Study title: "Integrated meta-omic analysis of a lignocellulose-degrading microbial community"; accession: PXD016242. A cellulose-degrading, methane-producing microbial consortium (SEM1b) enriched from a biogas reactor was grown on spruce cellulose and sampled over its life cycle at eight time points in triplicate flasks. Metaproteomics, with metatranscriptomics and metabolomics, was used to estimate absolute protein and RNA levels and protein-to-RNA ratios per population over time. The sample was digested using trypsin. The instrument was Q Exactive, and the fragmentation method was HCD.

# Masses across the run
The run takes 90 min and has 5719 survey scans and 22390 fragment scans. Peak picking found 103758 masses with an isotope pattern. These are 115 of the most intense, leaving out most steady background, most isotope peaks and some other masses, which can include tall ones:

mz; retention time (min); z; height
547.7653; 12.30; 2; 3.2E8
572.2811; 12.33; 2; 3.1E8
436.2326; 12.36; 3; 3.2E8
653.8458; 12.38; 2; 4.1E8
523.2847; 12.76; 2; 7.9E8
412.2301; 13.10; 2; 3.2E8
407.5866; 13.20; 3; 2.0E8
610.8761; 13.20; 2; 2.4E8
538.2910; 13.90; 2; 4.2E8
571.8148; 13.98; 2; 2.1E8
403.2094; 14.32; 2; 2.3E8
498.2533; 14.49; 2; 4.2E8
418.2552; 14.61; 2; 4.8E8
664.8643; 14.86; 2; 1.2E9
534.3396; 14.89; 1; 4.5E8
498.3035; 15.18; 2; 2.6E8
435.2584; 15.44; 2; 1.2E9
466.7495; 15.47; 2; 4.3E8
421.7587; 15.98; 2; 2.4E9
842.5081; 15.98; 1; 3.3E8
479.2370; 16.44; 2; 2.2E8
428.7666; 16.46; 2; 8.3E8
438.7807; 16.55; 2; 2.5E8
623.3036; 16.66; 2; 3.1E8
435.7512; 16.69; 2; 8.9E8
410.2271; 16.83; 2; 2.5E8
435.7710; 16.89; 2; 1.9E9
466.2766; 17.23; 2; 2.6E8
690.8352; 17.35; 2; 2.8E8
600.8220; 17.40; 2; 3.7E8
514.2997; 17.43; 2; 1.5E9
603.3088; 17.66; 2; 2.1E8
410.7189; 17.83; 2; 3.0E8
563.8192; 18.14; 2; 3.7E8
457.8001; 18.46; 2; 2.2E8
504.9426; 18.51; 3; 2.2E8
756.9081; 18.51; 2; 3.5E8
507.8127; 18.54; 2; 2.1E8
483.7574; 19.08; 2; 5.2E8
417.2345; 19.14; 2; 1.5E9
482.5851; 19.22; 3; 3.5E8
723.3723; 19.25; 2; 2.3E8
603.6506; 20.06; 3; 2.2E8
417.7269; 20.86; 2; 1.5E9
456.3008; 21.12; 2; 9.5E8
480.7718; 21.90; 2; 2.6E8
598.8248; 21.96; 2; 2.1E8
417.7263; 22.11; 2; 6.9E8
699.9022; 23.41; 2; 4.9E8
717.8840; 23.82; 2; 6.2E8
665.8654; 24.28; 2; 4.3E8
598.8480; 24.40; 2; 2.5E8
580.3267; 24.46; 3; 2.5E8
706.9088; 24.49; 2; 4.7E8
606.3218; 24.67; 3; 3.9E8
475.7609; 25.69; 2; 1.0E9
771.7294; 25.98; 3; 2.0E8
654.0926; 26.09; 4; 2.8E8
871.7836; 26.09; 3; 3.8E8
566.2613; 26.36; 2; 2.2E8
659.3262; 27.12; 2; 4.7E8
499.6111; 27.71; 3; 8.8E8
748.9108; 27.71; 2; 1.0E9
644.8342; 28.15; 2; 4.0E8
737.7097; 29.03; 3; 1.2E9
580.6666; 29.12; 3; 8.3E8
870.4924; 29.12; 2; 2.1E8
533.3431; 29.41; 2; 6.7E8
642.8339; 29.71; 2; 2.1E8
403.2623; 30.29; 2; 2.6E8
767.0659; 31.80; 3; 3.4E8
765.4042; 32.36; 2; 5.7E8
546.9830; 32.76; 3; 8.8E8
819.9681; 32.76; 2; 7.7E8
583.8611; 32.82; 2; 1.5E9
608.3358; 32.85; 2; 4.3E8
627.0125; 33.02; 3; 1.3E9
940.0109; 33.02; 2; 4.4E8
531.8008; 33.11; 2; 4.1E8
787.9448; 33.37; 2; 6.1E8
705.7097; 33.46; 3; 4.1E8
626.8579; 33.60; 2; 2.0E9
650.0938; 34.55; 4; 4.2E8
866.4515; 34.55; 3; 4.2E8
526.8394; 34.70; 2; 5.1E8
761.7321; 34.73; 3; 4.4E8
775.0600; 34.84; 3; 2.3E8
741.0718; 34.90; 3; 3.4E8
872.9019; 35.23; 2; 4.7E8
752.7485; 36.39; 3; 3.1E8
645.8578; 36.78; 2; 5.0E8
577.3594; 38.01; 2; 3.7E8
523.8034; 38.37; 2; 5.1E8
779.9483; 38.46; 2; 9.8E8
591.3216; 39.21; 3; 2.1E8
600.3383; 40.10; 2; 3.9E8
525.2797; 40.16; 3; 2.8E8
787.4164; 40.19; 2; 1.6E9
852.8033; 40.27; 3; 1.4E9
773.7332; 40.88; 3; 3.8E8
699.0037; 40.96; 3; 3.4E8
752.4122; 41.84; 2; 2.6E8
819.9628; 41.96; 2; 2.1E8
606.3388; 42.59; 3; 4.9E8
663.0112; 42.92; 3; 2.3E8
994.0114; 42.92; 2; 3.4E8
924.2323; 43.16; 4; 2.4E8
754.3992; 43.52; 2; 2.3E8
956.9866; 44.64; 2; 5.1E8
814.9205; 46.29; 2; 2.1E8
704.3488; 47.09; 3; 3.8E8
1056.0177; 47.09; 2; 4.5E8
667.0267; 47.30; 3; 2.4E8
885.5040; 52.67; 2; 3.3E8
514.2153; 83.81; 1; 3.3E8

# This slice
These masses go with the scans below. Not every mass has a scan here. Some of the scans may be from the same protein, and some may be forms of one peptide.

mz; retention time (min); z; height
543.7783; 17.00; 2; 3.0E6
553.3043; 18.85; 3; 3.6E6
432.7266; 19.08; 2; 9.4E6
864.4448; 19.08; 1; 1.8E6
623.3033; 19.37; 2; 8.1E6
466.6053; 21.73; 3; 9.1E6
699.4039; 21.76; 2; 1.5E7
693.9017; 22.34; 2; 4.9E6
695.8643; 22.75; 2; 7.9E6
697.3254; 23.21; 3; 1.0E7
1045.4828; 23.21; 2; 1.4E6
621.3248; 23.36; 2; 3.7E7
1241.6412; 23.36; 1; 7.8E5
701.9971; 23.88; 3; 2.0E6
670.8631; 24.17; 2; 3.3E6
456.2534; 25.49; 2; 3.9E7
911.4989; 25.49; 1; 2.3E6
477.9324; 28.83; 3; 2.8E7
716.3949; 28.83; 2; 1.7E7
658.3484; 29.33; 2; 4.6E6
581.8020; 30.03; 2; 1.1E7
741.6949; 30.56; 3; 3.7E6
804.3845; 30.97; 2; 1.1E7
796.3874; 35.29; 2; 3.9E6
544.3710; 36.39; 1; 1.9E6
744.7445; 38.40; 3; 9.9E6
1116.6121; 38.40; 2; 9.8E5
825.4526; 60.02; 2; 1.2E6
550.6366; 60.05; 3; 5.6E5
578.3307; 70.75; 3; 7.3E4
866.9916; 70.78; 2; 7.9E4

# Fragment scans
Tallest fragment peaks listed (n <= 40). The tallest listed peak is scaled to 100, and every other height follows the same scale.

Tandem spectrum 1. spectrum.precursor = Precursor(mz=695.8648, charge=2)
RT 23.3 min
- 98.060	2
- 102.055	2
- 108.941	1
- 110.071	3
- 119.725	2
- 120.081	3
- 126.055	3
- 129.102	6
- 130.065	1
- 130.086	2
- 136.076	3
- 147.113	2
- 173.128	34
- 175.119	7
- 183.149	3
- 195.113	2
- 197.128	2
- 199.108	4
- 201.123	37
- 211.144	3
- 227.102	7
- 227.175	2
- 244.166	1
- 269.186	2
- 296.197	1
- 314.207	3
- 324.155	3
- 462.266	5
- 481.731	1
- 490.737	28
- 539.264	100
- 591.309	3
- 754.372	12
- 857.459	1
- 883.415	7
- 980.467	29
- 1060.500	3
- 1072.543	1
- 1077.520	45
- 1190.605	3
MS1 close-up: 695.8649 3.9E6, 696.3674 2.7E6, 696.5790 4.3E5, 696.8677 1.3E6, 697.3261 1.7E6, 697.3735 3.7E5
Best candidate: SIIPPEYETSVR - 99%
Protein: Beta sliding clamp (Cthe_2372, A3DHZ5, Acetivibrio thermocellus)
Peaks accounted for:
* 102.055 = E immonium
* 136.076 = Y immonium
* 173.128 = a2
* 175.119 = y1
* 183.149 = int. IP-CO
* 195.113 = int. PP
* 199.108 = int. PE-CO
* 201.123 = b2
* 211.144 = int. IP
* 227.102 = int. PE
* 227.175 = int. II
* 296.197 = b3-H2O
* 314.207 = b3
* 324.155 = int. PPE
* 462.266 = y4
* 481.731 = y8-H2O++
* 490.737 = y8++
* 539.264 = y9++
* 591.309 = y5
* 754.372 = y6
* 883.415 = y7
* 980.467 = y8
* 1060.500 = y9-NH3
* 1077.520 = y9
* 1190.605 = y10

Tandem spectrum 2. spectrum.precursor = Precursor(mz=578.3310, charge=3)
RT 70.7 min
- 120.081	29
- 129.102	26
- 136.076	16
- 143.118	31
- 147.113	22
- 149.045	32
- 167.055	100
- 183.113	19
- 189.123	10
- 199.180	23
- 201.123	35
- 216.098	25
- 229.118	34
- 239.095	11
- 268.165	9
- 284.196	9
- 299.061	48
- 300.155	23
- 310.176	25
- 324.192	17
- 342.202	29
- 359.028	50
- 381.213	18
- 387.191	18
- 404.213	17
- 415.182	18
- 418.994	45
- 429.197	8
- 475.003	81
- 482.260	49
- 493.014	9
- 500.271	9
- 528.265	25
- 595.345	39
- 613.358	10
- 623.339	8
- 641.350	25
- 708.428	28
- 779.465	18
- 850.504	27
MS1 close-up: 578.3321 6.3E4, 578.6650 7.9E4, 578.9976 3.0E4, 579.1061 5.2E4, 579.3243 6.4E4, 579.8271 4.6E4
Best candidate: EVLIDAIEAALITAYK - 99%
Protein: Transcription termination/antitermination protein NusA (nusA, L7VMW8, Thermoclostridium stercorarium)
Peaks accounted for:
* 129.102 = y1-H2O
* 136.076 = Y immonium
* 147.113 = y1
* 201.123 = a2
* 229.118 = b2
* 300.155 = int. IDA
* 310.176 = y2
* 324.192 = b3-H2O
* 342.202 = b3
* 381.213 = y3
* 429.197 = int. DAIE
* 482.260 = y4
* 595.345 = y5
* 613.358 = a6
* 623.339 = b6-H2O
* 641.350 = b6
* 708.428 = y6
* 779.465 = y7
* 850.504 = y8

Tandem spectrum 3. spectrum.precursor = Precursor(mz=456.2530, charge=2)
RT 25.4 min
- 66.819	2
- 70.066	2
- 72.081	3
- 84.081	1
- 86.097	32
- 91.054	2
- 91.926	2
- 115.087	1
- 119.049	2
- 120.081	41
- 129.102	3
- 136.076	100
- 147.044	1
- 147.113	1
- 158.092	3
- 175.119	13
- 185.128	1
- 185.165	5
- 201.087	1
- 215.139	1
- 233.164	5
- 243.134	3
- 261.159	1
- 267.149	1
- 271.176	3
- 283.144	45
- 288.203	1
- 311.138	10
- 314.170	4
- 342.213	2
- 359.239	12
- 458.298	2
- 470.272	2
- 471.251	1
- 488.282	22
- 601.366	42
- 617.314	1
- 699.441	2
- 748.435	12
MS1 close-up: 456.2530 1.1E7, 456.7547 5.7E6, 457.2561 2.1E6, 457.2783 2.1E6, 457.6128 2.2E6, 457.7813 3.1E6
Best candidate: YFIEALR - 99%
Protein: Beta sliding clamp (Cthe_2372, A3DHZ5, Acetivibrio thermocellus)
Peaks accounted for:
* 86.097 = L/I immonium
* 120.081 = F immonium
* 136.076 = Y immonium
* 158.092 = y1-NH3
* 175.119 = y1
* 185.128 = int. AL
* 201.087 = int. EA
* 215.139 = int. IE-CO
* 233.164 = int. FI-CO
* 243.134 = int. IE
* 261.159 = int. FI
* 271.176 = y2-NH3
* 283.144 = a2
* 288.203 = y2
* 311.138 = b2
* 314.170 = int. IEA
* 342.213 = y3-NH3
* 359.239 = y3
* 470.272 = y4-H2O
* 471.251 = y4-NH3
* 488.282 = y4
* 601.366 = y5
* 748.435 = y6

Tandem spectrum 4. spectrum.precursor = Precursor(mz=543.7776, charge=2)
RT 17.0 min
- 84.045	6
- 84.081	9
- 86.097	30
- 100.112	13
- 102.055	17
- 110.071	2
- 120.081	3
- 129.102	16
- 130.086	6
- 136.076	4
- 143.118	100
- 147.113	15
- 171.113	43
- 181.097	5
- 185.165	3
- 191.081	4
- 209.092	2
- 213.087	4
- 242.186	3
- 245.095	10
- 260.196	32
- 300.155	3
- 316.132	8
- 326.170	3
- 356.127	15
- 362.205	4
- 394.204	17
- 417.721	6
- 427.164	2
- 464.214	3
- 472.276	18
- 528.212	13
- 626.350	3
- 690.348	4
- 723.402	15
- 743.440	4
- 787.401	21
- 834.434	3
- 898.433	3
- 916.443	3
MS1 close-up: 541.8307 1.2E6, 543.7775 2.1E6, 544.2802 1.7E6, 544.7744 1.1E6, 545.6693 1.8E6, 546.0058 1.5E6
Best candidate: GIEPM[Oxidation]APDLK - 99%
Protein: ABC-type proline/glycine betaine transport system, periplasmic component (Anamo_1891, I4BYX0, Acetomicrobium mobile)
Peaks accounted for:
* 84.045 = E-H2O immonium
* 84.081 = K-NH3 immonium
* 86.097 = L/I immonium
* 102.055 = E immonium
* 129.102 = y1-H2O
* 130.086 = y1-NH3
* 143.118 = a2
* 147.113 = y1
* 171.113 = b2
* 213.087 = int. PD
* 242.186 = y2-H2O
* 245.095 = int. PM[Oxidation]
* 260.196 = y2
* 300.155 = b3
* 316.132 = int. PM[Oxidation]A
* 326.170 = int. PDL
* 362.205 = y7-CH4SO++
* 394.204 = y7++
* 472.276 = y4
* 528.212 = int. PM[Oxidation]APD
* 626.350 = y6-CH4SO
* 690.348 = y6
* 723.402 = y7-CH4SO
* 787.401 = y7
* 898.433 = y8-H2O
* 916.443 = y8

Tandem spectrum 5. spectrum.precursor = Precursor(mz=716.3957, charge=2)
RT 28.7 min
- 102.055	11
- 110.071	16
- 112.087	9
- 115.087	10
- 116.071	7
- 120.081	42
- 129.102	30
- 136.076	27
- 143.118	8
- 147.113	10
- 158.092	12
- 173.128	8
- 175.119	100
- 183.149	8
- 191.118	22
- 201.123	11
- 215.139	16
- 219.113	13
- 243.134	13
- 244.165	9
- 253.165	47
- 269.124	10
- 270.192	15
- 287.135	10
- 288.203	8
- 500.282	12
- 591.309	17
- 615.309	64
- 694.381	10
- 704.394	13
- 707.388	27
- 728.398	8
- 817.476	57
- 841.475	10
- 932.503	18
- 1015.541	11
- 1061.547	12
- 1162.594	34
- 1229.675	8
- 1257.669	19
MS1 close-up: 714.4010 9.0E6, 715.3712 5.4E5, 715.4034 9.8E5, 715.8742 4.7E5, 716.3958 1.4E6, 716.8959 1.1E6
Best candidate: LRTEDLLSSLER - 99%
Protein: Beta sliding clamp (Cthe_2372, A3DHZ5, Acetivibrio thermocellus)
Peaks accounted for:
* 102.055 = E immonium
* 112.087 = R-NH3 immonium
* 158.092 = y1-NH3
* 173.128 = int. LS-CO
* 175.119 = y1
* 201.123 = int. LS
* 215.139 = int. LE-CO
* 243.134 = int. LE
* 253.165 = b2-NH3
* 270.192 = b2
* 287.135 = y2-NH3
* 500.282 = b4
* 591.309 = y5
* 615.309 = b5
* 704.394 = y6
* 707.388 = precursor-H2O++
* 728.398 = b6
* 817.476 = y7
* 841.475 = b7
* 932.503 = y8
* 1015.541 = b9
* 1061.547 = y9
* 1162.594 = y10
* 1229.675 = a11
* 1257.669 = b11

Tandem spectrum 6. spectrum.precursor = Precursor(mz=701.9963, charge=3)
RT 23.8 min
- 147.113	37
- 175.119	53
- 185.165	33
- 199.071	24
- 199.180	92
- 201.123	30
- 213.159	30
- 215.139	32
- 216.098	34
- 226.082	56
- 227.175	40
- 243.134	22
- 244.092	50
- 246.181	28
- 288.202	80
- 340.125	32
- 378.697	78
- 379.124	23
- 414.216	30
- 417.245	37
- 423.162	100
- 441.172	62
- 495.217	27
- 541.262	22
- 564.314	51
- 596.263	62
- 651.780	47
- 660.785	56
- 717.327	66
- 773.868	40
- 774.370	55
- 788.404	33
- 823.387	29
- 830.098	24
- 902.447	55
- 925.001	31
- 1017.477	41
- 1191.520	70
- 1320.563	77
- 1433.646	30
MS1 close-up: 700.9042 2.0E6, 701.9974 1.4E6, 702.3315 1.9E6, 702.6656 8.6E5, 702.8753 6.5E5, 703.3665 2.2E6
Best candidate: ENNTVIIEC[Propionamide]DNSHFELR - 90%
Protein: Beta sliding clamp (Cthe_2372, A3DHZ5, Acetivibrio thermocellus)
Peaks accounted for:
* 175.119 = y1
* 185.165 = int. VI-CO
* 199.180 = int. II-CO
* 201.123 = int. TV
* 213.159 = int. VI
* 215.139 = int. IE-CO
* 216.098 = a2
* 226.082 = b2-H2O
* 227.175 = int. II
* 243.134 = int. IE
* 244.092 = b2
* 288.202 = y2
* 340.125 = b3-H2O
* 417.245 = y3
* 441.172 = b4-H2O
* 564.314 = y4
* 596.263 = y9++
* 651.780 = y10-H2O++
* 660.785 = y10++
* 717.327 = y11++
* 773.868 = y12++
* 774.370 = y12++ isotope
* 788.404 = y6
* 902.447 = y7
* 1017.477 = y8
* 1191.520 = y9
* 1320.563 = y10
* 1433.646 = y11

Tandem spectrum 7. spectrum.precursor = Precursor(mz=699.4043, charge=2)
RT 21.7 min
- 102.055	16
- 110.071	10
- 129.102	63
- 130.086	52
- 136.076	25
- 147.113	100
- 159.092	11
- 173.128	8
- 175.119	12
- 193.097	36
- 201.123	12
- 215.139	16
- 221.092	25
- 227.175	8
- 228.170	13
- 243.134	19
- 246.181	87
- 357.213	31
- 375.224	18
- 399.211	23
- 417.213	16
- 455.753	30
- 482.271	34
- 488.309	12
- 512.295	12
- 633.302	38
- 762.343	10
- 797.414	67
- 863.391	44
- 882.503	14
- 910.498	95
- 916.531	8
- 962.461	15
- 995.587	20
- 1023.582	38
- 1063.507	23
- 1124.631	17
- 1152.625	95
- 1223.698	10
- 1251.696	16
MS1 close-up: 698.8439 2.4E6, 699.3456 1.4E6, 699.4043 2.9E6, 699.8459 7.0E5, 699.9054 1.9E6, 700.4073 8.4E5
Best candidate: RLPDSEVLIEVK - 99%
Protein: Beta sliding clamp (Cthe_2372, A3DHZ5, Acetivibrio thermocellus)
Peaks accounted for:
* 102.055 = E immonium
* 129.102 = y1-H2O
* 130.086 = y1-NH3
* 147.113 = y1
* 215.139 = int. IE-CO
* 227.175 = int. LI
* 228.170 = y2-H2O
* 243.134 = int. IE
* 246.181 = y2
* 357.213 = y3-H2O
* 375.224 = y3
* 399.211 = b7++
* 455.753 = b8++
* 482.271 = b4
* 488.309 = y4
* 512.295 = b9++
* 797.414 = b7
* 882.503 = a8
* 910.498 = b8
* 916.531 = y8
* 995.587 = a9
* 1023.582 = b9
* 1124.631 = a10
* 1152.625 = b10
* 1223.698 = y11-H2O
* 1251.696 = b11
Another precursor seems to contribute: GYITVTEPEMTR/2 at m/z 698.84, with y1 175.119, b2 221.092, y5 633.302, y6 762.343, y7 863.391, y8 962.461, y9 1063.507

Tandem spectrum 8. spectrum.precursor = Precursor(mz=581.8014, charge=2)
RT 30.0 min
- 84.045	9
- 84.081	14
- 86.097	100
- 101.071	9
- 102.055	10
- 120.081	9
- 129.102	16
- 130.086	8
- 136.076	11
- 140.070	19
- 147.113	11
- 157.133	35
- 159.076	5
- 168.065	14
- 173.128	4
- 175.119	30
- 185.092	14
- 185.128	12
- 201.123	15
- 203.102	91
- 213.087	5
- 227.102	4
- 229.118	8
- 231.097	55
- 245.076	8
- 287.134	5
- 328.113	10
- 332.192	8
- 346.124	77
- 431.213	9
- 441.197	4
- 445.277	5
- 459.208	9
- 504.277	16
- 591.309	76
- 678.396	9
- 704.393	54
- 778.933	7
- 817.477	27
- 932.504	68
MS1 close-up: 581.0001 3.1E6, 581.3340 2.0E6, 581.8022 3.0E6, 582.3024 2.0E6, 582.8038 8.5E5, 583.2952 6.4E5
Relative to scan 5, the neutral mass is about 269.19 Da lighter. The peaks in common include that scan's y1, y5, y6, y7 and y8. Moved by the same mass: scan 5's b4 to 231.097 (b2 here), b5 to 346.124 (b3 here), b6 to 459.208 (b4 here).
Best candidate: TEDLLSSLER - 99%
Protein: Beta sliding clamp (Cthe_2372, A3DHZ5, Acetivibrio thermocellus)
Peaks accounted for:
* 84.045 = E-H2O immonium
* 86.097 = L/I immonium
* 102.055 = E immonium
* 173.128 = int. LS-CO
* 175.119 = y1
* 201.123 = int. LS
* 203.102 = a2
* 213.087 = b2-H2O
* 229.118 = int. DL
* 231.097 = b2
* 245.076 = int. ED
* 287.134 = y2-NH3
* 328.113 = b3-H2O
* 346.124 = b3
* 431.213 = a4
* 441.197 = b4-H2O
* 459.208 = b4
* 504.277 = y4
* 591.309 = y5
* 704.393 = y6
* 817.477 = y7
* 932.504 = y8

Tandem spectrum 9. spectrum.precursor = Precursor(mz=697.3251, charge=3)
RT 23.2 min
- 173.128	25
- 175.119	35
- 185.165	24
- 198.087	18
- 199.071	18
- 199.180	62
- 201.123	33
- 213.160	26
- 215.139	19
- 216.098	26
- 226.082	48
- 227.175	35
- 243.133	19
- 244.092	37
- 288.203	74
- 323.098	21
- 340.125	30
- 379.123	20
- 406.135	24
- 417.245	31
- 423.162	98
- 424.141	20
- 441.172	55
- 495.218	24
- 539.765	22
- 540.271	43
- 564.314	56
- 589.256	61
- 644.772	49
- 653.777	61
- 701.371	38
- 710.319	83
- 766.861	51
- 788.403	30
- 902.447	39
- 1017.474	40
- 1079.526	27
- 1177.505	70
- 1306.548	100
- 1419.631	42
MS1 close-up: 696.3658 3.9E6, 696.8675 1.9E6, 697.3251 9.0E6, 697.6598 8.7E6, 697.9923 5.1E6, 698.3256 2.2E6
Compared with scan 6, the neutral mass is about 14.01 Da lighter. The peaks in common include that scan's b2, y1, y2, y3, y4, y6, y7 and y8. Shifted by that mass, divided by the ion's charge: scan 6's y9 to 1177.505, y9++ to 589.256, y10 to 1306.548, y10++ to 653.777, y11 to 1419.631.
Best candidate: ENNTVIIEC[Carbamidomethyl]DNSHFELR - 99%
Protein: Beta sliding clamp (Cthe_2372, A3DHZ5, Acetivibrio thermocellus)
Peaks accounted for:
* 173.128 = int. TV-CO
* 175.119 = y1
* 185.165 = int. VI-CO
* 199.180 = int. II-CO
* 201.123 = int. TV
* 213.160 = int. VI
* 215.139 = int. IE-CO
* 216.098 = a2
* 226.082 = b2-H2O
* 227.175 = int. II
* 243.133 = int. IE
* 244.092 = b2
* 288.203 = y2
* 340.125 = b3-H2O
* 417.245 = y3
* 441.172 = b4-H2O
* 564.314 = y4
* 589.256 = y9++
* 644.772 = y10-H2O++
* 653.777 = y10++
* 701.371 = y5
* 710.319 = y11++
* 766.861 = y12++
* 788.403 = y6
* 902.447 = y7
* 1017.474 = y8
* 1177.505 = y9
* 1306.548 = y10
* 1419.631 = y11

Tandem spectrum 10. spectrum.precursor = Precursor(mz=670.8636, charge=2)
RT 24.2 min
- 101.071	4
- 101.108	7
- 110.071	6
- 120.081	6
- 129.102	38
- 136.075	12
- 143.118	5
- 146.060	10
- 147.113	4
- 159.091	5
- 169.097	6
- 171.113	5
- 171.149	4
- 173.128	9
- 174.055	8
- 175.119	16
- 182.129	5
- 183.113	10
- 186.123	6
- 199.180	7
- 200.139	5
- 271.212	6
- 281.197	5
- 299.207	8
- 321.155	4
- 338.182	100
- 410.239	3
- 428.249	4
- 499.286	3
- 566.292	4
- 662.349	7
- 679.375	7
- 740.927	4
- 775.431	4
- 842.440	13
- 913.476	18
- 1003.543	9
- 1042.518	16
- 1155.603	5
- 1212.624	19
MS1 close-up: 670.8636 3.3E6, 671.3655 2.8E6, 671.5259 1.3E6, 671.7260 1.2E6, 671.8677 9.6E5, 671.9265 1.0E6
Best candidate: unknown

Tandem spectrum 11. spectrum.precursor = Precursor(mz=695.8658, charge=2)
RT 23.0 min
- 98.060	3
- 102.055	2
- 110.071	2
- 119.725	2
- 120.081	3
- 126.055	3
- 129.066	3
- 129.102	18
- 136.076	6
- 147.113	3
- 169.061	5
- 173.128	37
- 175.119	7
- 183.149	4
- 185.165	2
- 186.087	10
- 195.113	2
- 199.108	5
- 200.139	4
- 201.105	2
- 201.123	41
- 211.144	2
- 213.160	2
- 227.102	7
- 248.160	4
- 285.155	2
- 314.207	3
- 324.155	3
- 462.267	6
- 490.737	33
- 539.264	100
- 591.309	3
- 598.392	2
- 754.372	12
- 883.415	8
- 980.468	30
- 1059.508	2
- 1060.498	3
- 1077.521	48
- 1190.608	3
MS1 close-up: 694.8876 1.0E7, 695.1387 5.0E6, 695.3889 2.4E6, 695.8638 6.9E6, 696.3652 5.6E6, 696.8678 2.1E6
The same precursor as scan 1 and at about the same time. Recurring here: scan 1's y5, y6, y7, y8, y8++, y9, y9++ and y10.
Best candidate: SIIPPEYETSVR - 99%
Protein: Beta sliding clamp (Cthe_2372, A3DHZ5, Acetivibrio thermocellus)
Peaks accounted for:
* 102.055 = E immonium
* 136.076 = Y immonium
* 173.128 = a2
* 175.119 = y1
* 183.149 = int. IP-CO
* 195.113 = int. PP
* 199.108 = int. PE-CO
* 201.123 = b2
* 211.144 = int. IP
* 227.102 = int. PE
* 314.207 = b3
* 324.155 = int. PPE
* 462.267 = y4
* 490.737 = y8++
* 539.264 = y9++
* 591.309 = y5
* 754.372 = y6
* 883.415 = y7
* 980.468 = y8
* 1059.508 = y9-H2O
* 1060.498 = y9-NH3
* 1077.521 = y9
* 1190.608 = y10

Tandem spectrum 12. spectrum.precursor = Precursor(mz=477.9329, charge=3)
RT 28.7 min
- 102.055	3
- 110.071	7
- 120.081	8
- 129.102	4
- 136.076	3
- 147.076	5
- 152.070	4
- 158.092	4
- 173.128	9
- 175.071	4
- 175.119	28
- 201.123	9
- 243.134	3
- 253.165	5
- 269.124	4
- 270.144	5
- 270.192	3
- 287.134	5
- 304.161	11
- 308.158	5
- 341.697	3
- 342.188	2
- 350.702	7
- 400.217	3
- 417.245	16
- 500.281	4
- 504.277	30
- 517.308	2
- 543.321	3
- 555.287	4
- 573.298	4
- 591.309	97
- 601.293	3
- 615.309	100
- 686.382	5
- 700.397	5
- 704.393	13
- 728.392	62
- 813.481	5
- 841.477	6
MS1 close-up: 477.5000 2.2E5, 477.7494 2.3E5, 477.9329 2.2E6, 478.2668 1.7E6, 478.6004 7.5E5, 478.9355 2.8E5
Same neutral mass as scan 5, at another charge and at about the same time. The peaks in common include scan 5's b2, b4, b5, b6, b7, y1, y5 and y6.
Best candidate: LRTEDLLSSLER - 99%
Protein: Beta sliding clamp (Cthe_2372, A3DHZ5, Acetivibrio thermocellus)
Peaks accounted for:
* 102.055 = E immonium
* 147.076 = int. SS-CO
* 158.092 = y1-NH3
* 173.128 = int. LS-CO
* 175.071 = int. SS
* 175.119 = y1
* 201.123 = int. LS
* 243.134 = int. LE
* 253.165 = b2-NH3
* 270.192 = b2
* 287.134 = y2-NH3
* 304.161 = y2
* 308.158 = b5++
* 400.217 = y3-NH3
* 417.245 = y3
* 500.281 = b4
* 504.277 = y4
* 573.298 = y5-H2O
* 591.309 = y5
* 615.309 = b5
* 686.382 = y6-H2O
* 700.397 = a6
* 704.393 = y6
* 728.392 = b6
* 813.481 = a7
* 841.477 = b7

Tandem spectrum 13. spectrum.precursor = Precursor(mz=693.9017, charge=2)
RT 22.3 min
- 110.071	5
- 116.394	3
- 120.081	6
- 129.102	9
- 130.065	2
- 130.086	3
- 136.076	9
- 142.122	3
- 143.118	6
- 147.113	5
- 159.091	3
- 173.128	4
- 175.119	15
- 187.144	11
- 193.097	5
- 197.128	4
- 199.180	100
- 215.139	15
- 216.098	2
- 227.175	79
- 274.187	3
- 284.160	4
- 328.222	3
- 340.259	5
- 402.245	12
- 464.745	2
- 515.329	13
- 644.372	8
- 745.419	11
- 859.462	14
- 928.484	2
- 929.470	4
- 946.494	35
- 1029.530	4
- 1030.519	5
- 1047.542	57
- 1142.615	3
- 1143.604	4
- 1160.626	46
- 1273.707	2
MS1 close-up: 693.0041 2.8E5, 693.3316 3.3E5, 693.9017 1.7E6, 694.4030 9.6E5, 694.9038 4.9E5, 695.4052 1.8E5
Best candidate: IIITSNTEIGAVR - 99%
Protein: Beta sliding clamp (Cthe_2372, A3DHZ5, Acetivibrio thermocellus)
Peaks accounted for:
* 175.119 = y1
* 187.144 = int. IT-CO
* 197.128 = int. IT-H2O
* 199.180 = a2
* 215.139 = int. IT
* 216.098 = int. NT
* 227.175 = b2
* 274.187 = y2
* 328.222 = int. IIT
* 340.259 = b3
* 402.245 = y4
* 464.745 = y9-H2O++
* 515.329 = y5
* 644.372 = y6
* 745.419 = y7
* 859.462 = y8
* 928.484 = y9-H2O
* 929.470 = y9-NH3
* 946.494 = y9
* 1029.530 = y10-H2O
* 1030.519 = y10-NH3
* 1047.542 = y10
* 1142.615 = y11-H2O
* 1143.604 = y11-NH3
* 1160.626 = y11
* 1273.707 = y12

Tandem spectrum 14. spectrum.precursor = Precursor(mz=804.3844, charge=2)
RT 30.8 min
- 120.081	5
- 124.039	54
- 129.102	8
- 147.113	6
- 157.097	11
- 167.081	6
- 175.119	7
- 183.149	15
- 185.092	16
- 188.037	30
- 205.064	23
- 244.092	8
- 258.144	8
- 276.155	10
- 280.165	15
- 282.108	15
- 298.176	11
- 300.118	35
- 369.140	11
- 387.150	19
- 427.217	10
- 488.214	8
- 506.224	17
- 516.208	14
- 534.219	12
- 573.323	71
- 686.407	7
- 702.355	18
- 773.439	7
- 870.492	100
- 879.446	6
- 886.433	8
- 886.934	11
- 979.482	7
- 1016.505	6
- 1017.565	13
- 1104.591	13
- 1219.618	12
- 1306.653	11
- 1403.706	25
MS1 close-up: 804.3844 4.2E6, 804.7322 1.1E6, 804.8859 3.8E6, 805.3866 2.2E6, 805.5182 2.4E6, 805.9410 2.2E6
Best candidate: GM[Oxidation]PSDSFPSLPSIEK - 99%
Protein: Beta sliding clamp (Cthe_2372, A3DHZ5, Acetivibrio thermocellus)
Peaks accounted for:
* 120.081 = F immonium
* 129.102 = y1-H2O
* 147.113 = y1
* 157.097 = int. PS-CO
* 167.081 = int. PS-H2O
* 185.092 = int. PS
* 205.064 = b2
* 258.144 = y2-H2O
* 276.155 = y2
* 280.165 = int. PSL-H2O
* 282.108 = int. PSD-H2O
* 298.176 = int. PSL
* 300.118 = int. PSD
* 387.150 = int. PSDS
* 427.217 = int. PSIE
* 534.219 = int. PSDSF
* 573.323 = y5
* 686.407 = y6
* 702.355 = y13++
* 773.439 = y7
* 870.492 = y8
* 1017.565 = y9
* 1104.591 = y10
* 1219.618 = y11
* 1306.653 = y12
* 1403.706 = y13

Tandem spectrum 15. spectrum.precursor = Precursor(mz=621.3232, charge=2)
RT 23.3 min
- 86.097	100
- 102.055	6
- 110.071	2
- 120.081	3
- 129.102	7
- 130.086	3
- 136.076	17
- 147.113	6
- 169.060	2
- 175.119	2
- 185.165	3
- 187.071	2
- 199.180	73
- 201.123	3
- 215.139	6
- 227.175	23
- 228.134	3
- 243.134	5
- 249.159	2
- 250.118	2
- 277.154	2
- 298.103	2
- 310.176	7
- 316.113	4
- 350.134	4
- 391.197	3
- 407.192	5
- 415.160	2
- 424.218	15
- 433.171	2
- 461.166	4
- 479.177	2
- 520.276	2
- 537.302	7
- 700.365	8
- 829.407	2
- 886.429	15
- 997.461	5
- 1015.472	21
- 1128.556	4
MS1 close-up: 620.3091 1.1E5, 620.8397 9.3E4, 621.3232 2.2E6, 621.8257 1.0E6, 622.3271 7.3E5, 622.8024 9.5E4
Best candidate: LLEGEYLNYK - 99%
Protein: Beta sliding clamp (Cthe_2372, A3DHZ5, Acetivibrio thermocellus)
Peaks accounted for:
* 86.097 = L/I immonium
* 102.055 = E immonium
* 129.102 = y1-H2O
* 130.086 = y1-NH3
* 136.076 = Y immonium
* 147.113 = y1
* 169.060 = int. EG-H2O
* 187.071 = int. EG
* 199.180 = a2
* 215.139 = int. LE-CO
* 227.175 = b2
* 228.134 = int. LN
* 243.134 = int. LE
* 249.159 = int. YL-CO
* 277.154 = int. YL
* 298.103 = int. EGE-H2O
* 310.176 = y2
* 316.113 = int. EGE
* 350.134 = int. GEY
* 391.197 = int. YLN
* 407.192 = y3-NH3
* 424.218 = y3
* 479.177 = int. EGEY
* 520.276 = y4-NH3
* 537.302 = y4
* 700.365 = y5
* 829.407 = y6
* 886.429 = y7
* 997.461 = y8-H2O
* 1015.472 = y8
* 1128.556 = y9

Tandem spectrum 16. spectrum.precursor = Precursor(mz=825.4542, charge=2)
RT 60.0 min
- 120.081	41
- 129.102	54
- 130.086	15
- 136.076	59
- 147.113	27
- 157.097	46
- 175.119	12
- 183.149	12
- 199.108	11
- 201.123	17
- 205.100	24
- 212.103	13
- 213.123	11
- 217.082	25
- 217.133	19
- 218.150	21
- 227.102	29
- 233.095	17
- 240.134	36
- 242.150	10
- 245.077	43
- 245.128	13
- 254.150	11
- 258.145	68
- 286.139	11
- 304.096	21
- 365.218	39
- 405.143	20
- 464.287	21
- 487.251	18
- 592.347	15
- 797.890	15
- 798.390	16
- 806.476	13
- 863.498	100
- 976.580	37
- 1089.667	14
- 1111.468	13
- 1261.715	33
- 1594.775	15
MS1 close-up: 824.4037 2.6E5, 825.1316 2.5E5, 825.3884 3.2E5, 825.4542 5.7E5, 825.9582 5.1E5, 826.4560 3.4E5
Best candidate: GVTMGDLIGTLQVFAK - 99%
Protein: Phenylalanine--tRNA ligase alpha subunit (pheS, L7VMV5, Thermoclostridium stercorarium)
Peaks accounted for:
* 120.081 = F immonium
* 129.102 = a2
* 130.086 = y1-NH3
* 147.113 = y1
* 157.097 = b2
* 201.123 = y2-NH3
* 205.100 = int. TM-CO
* 218.150 = y2
* 233.095 = int. TM
* 240.134 = b3-H2O
* 242.150 = int. LQ
* 258.145 = b3
* 286.139 = int. GDL
* 304.096 = int. MGD
* 365.218 = y3
* 405.143 = int. TMGD
* 464.287 = y4
* 592.347 = y5
* 806.476 = y7
* 863.498 = y8
* 976.580 = y9
* 1089.667 = y10
* 1261.715 = y12

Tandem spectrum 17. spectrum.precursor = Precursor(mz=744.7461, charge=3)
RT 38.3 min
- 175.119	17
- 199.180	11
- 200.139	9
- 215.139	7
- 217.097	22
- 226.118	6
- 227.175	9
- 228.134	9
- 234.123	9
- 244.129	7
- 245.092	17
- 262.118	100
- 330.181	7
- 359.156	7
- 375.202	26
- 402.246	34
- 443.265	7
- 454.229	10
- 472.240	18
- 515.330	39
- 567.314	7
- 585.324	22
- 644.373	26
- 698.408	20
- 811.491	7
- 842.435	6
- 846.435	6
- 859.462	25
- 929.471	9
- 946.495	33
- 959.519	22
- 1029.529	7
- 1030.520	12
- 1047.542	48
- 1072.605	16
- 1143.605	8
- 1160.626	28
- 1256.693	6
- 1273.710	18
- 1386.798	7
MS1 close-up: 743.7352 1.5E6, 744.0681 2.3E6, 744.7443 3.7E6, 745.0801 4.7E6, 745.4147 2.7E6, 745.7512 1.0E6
Relative to scan 13, this peptide measures about 845.43 Da heavier. Shared peaks include that scan's y4, y5, y6, y8, y9, y10, y11 and y12. Moved by the same mass: scan 13's b2 to 1072.605 (b9 here).
Best candidate: FNIIDDKIIITSNTEIGAVR - 99%
Protein: Beta sliding clamp (Cthe_2372, A3DHZ5, Acetivibrio thermocellus)
Peaks accounted for:
* 175.119 = y1
* 199.180 = int. II-CO
* 200.139 = int. NI-CO
* 215.139 = int. IT
* 227.175 = int. II
* 228.134 = int. NI
* 234.123 = a2
* 244.129 = int. DK
* 245.092 = b2-NH3
* 262.118 = b2
* 359.156 = int. DDK
* 375.202 = b3
* 402.246 = y4
* 472.240 = int. IDDK
* 515.330 = y5
* 644.373 = y6
* 842.435 = y8-NH3
* 846.435 = b7
* 859.462 = y8
* 929.471 = y9-NH3
* 946.495 = y9
* 959.519 = b8
* 1029.529 = y10-H2O
* 1030.520 = y10-NH3
* 1047.542 = y10
* 1072.605 = b9
* 1143.605 = y11-NH3
* 1160.626 = y11
* 1256.693 = y12-NH3
* 1273.710 = y12
* 1386.798 = y13

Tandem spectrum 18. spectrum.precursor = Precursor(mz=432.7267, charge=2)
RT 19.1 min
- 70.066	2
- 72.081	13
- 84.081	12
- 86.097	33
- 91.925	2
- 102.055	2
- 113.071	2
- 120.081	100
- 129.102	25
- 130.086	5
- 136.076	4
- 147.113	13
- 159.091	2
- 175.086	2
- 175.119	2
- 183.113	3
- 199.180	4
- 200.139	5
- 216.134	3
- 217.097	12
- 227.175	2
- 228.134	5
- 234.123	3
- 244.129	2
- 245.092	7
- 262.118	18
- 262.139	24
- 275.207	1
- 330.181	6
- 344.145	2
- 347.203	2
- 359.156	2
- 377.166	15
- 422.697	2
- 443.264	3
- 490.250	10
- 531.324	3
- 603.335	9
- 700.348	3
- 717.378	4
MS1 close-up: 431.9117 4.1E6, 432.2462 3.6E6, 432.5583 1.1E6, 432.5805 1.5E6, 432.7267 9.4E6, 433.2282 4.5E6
Best candidate: FNIIDDK - 99%
Protein: Beta sliding clamp (Cthe_2372, A3DHZ5, Acetivibrio thermocellus)
Peaks accounted for:
* 84.081 = K-NH3 immonium
* 86.097 = L/I immonium
* 120.081 = F immonium
* 129.102 = y1-H2O
* 130.086 = y1-NH3
* 147.113 = y1
* 199.180 = int. II-CO
* 200.139 = int. NI-CO
* 227.175 = int. II
* 228.134 = int. NI
* 234.123 = a2
* 244.129 = y2-H2O
* 245.092 = b2-NH3
* 262.118 = b2
* 262.139 = y2
* 344.145 = int. IDD
* 359.156 = y3-H2O
* 377.166 = y3
* 490.250 = y4
* 603.335 = y5
* 700.348 = y6-NH3
* 717.378 = y6

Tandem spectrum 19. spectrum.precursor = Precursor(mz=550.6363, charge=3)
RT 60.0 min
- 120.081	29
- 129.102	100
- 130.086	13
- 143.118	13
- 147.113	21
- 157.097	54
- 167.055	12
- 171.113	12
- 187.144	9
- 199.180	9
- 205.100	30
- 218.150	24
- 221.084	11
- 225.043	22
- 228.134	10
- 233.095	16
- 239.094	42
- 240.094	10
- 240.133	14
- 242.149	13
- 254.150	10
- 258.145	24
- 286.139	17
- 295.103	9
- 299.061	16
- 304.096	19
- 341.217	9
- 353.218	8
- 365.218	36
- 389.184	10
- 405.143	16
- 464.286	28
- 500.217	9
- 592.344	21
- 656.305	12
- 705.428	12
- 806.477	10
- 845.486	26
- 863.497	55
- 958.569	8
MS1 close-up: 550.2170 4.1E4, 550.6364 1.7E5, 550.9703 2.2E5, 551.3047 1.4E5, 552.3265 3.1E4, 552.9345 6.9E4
Same neutral mass as scan 16, at another charge and at about the same time. The peaks in common include scan 16's b3, y1, y2, y3, y4, y5, y7 and y8.
Best candidate: GVTMGDLIGTLQVFAK - 99%
Protein: Phenylalanine--tRNA ligase alpha subunit (pheS, L7VMV5, Thermoclostridium stercorarium)
Peaks accounted for:
* 120.081 = F immonium
* 129.102 = a2
* 130.086 = y1-NH3
* 143.118 = int. IG-CO
* 147.113 = y1
* 157.097 = b2
* 171.113 = int. IG
* 205.100 = int. TM-CO
* 218.150 = y2
* 228.134 = int. QV
* 233.095 = int. TM
* 240.133 = b3-H2O
* 242.149 = int. LQ
* 258.145 = b3
* 286.139 = int. GDL
* 304.096 = int. MGD
* 341.217 = int. LQV
* 353.218 = y6++
* 365.218 = y3
* 389.184 = b4
* 405.143 = int. TMGD
* 464.286 = y4
* 592.344 = y5
* 656.305 = b7-H2O
* 705.428 = y6
* 806.477 = y7
* 845.486 = y8-H2O
* 863.497 = y8
* 958.569 = y9-H2O

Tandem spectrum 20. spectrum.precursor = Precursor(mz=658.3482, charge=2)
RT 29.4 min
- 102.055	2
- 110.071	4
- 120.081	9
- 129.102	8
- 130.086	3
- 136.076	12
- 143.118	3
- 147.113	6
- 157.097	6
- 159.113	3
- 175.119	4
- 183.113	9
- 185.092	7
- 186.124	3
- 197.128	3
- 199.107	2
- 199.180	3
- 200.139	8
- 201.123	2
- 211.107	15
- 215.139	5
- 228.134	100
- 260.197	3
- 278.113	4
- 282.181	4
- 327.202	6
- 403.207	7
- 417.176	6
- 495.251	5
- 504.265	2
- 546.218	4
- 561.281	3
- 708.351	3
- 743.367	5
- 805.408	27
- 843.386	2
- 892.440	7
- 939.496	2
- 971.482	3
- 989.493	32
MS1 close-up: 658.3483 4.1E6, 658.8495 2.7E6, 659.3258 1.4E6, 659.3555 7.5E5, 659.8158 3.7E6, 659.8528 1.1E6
Best candidate: LNVPSPDFGELK - 99%
Protein: ATPase, AAA family (Cst_c15360, L7VSJ0, Thermoclostridium stercorarium)
Peaks accounted for:
* 102.055 = E immonium
* 120.081 = F immonium
* 129.102 = y1-H2O
* 130.086 = y1-NH3
* 147.113 = y1
* 157.097 = int. PS-CO
* 185.092 = int. PS
* 197.128 = int. VP
* 200.139 = a2
* 211.107 = b2-NH3
* 228.134 = b2
* 260.197 = y2
* 327.202 = b3
* 403.207 = y7++
* 417.176 = int. PDFG
* 495.251 = y9++
* 546.218 = int. PDFGE
* 708.351 = y6
* 805.408 = y7
* 892.440 = y8
* 971.482 = y9-H2O
* 989.493 = y9

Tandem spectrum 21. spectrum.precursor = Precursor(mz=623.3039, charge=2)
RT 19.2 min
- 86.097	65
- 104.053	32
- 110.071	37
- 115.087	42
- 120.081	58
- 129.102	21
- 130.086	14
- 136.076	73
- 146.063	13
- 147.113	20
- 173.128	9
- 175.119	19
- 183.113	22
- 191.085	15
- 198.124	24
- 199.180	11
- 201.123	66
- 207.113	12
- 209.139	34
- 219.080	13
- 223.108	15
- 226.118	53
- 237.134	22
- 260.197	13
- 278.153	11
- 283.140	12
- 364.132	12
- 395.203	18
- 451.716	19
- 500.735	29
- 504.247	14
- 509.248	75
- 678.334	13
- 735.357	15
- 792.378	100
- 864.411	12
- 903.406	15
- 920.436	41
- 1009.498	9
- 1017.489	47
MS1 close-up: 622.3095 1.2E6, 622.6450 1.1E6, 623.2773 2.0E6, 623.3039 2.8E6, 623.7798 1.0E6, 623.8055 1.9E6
Best candidate: EVPQGGPWGYR - 99%
Protein: 2-keto-3-deoxygluconate kinase KdgK (kdgK, L7VS55, Thermoclostridium stercorarium)
Peaks accounted for:
* 136.076 = Y immonium
* 175.119 = y1
* 198.124 = int. PQ-CO
* 201.123 = a2
* 226.118 = int. PQ
* 283.140 = int. PQG
* 395.203 = y3
* 500.735 = y9-NH3++
* 509.248 = y9++
* 678.334 = y5
* 735.357 = y6
* 792.378 = y7
* 903.406 = y8-NH3
* 920.436 = y8
* 1017.489 = y9

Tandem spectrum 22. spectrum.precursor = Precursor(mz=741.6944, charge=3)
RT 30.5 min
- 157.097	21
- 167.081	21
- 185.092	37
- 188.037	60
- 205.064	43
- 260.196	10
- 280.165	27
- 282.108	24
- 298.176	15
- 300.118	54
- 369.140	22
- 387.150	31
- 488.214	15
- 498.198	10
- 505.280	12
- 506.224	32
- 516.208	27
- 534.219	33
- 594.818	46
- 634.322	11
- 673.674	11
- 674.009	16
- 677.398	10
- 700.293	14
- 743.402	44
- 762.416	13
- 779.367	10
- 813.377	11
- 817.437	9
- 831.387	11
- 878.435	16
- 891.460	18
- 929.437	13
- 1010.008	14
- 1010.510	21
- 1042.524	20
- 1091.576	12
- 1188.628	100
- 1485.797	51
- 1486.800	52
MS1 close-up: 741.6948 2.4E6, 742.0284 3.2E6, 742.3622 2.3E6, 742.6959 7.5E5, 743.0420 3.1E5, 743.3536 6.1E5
Compared with scan 14, this peptide measures about 615.31 Da heavier. Recurring here: scan 14's b2. Moved by the same mass, divided by the ion's charge: that scan's y1 to 762.416 (y6 here), y2 to 891.460 (y7 here), y5 to 1188.628 (y10 here), y8 to 1485.797 (y13 here), y13++ to 1010.008 (y18++ here).
Best candidate: GM[Oxidation]PSDSFPSLPSIEKENMIK - 90%
Protein: Beta sliding clamp (Cthe_2372, A3DHZ5, Acetivibrio thermocellus)
Peaks accounted for:
* 205.064 = b2
* 260.196 = y2
* 280.165 = int. PSL-H2O
* 282.108 = int. PSD-H2O
* 298.176 = int. PSL
* 300.118 = int. PSD
* 387.150 = int. PSDS
* 488.214 = int. ENMI
* 505.280 = y4
* 534.219 = int. PSDSF
* 594.818 = y10++
* 634.322 = y5
* 673.674 = y18+++
* 674.009 = y18+++ isotope
* 743.402 = y13++
* 762.416 = y6
* 891.460 = y7
* 1010.008 = y18++
* 1010.510 = y18++ isotope
* 1091.576 = y9
* 1188.628 = y10
* 1485.797 = y13
* 1486.800 = y13 isotope

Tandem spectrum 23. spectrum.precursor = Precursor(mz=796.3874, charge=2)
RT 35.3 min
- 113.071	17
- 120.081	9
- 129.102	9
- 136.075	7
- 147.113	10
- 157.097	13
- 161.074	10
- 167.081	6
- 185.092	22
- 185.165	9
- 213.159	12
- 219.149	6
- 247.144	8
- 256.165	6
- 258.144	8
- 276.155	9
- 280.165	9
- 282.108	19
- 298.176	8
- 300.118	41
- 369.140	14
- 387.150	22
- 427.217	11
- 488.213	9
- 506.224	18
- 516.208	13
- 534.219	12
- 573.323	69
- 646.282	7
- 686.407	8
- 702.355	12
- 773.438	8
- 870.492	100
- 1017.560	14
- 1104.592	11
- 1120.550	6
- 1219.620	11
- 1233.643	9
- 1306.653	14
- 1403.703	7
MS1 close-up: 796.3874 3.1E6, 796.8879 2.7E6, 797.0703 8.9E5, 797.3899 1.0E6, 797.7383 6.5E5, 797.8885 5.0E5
Compared with scan 14, the neutral mass is about 15.99 Da lighter. Recurring here: scan 14's y7, y8, y9, y10, y11, y12, y13 and y13++.
Best candidate: GMPSDSFPSLPSIEK - 99%
Protein: Beta sliding clamp (Cthe_2372, A3DHZ5, Acetivibrio thermocellus)
Peaks accounted for:
* 120.081 = F immonium
* 129.102 = y1-H2O
* 147.113 = y1
* 157.097 = int. PS-CO
* 161.074 = a2
* 167.081 = int. PS-H2O
* 185.092 = int. PS
* 258.144 = y2-H2O
* 276.155 = y2
* 280.165 = int. PSL-H2O
* 282.108 = int. PSD-H2O
* 298.176 = int. PSL
* 300.118 = int. PSD
* 387.150 = int. PSDS
* 427.217 = int. PSIE
* 534.219 = int. PSDSF
* 573.323 = y5
* 686.407 = y6
* 702.355 = y13++
* 773.438 = y7
* 870.492 = y8
* 1017.560 = y9
* 1104.592 = y10
* 1219.620 = y11
* 1306.653 = y12
* 1403.703 = y13

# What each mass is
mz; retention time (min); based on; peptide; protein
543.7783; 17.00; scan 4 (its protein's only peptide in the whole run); GIEPM[Oxidation]APDLK; ABC-type proline/glycine betaine transport system, periplasmic component (I4BYX0) (rests on one peptide)
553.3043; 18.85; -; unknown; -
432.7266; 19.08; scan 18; FNIIDDK; Beta sliding clamp (A3DHZ5)
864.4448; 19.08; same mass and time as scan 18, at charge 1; FNIIDDK; Beta sliding clamp (A3DHZ5)
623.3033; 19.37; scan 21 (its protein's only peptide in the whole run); EVPQGGPWGYR; kdgK (rests on one peptide)
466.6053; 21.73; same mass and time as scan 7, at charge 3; RLPDSEVLIEVK; Beta sliding clamp (A3DHZ5)
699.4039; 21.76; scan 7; RLPDSEVLIEVK; Beta sliding clamp (A3DHZ5)
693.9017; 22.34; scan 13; IIITSNTEIGAVR; Beta sliding clamp (A3DHZ5)
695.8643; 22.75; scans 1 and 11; SIIPPEYETSVR; Beta sliding clamp (A3DHZ5)
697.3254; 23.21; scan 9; ENNTVIIEC[Carbamidomethyl]DNSHFELR; Beta sliding clamp (A3DHZ5)
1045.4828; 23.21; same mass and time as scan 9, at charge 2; ENNTVIIEC[Carbamidomethyl]DNSHFELR; Beta sliding clamp (A3DHZ5)
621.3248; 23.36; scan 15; LLEGEYLNYK; Beta sliding clamp (A3DHZ5)
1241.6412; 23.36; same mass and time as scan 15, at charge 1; LLEGEYLNYK; Beta sliding clamp (A3DHZ5)
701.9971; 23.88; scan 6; ENNTVIIEC[Propionamide]DNSHFELR; Beta sliding clamp (A3DHZ5)
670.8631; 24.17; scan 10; unknown; -
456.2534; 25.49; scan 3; YFIEALR; Beta sliding clamp (A3DHZ5)
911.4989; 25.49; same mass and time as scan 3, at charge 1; YFIEALR; Beta sliding clamp (A3DHZ5)
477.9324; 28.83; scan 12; LRTEDLLSSLER; Beta sliding clamp (A3DHZ5)
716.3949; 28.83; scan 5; LRTEDLLSSLER; Beta sliding clamp (A3DHZ5)
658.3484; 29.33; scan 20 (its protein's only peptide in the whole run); LNVPSPDFGELK; ATPase, AAA family (L7VSJ0) (rests on one peptide)
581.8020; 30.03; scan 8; TEDLLSSLER; Beta sliding clamp (A3DHZ5)
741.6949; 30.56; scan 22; GM[Oxidation]PSDSFPSLPSIEKENMIK; Beta sliding clamp (A3DHZ5)
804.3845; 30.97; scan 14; GM[Oxidation]PSDSFPSLPSIEK; Beta sliding clamp (A3DHZ5)
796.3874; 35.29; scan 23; GMPSDSFPSLPSIEK; Beta sliding clamp (A3DHZ5)
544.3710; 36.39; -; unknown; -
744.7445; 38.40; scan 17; FNIIDDKIIITSNTEIGAVR; Beta sliding clamp (A3DHZ5)
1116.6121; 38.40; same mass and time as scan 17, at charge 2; FNIIDDKIIITSNTEIGAVR; Beta sliding clamp (A3DHZ5)
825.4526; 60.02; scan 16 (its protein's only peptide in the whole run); GVTMGDLIGTLQVFAK; pheS (rests on one peptide)
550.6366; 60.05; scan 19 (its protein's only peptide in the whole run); GVTMGDLIGTLQVFAK; pheS (rests on one peptide)
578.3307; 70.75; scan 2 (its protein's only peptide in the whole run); EVLIDAIEAALITAYK; nusA (rests on one peptide)
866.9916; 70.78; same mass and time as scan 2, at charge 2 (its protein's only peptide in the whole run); EVLIDAIEAALITAYK; nusA (rests on one peptide)

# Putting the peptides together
- Scans 1, 3, 5, 6, 7, 8, 9, 11, 12, 13, 14, 15, 17, 18, 22 and 23: 12 peptides of Beta sliding clamp (Cthe_2372, A3DHZ5, Acetivibrio thermocellus). These scans cover residues 79-127, 234-267, 282-301 and 321-327 of its 366 residues.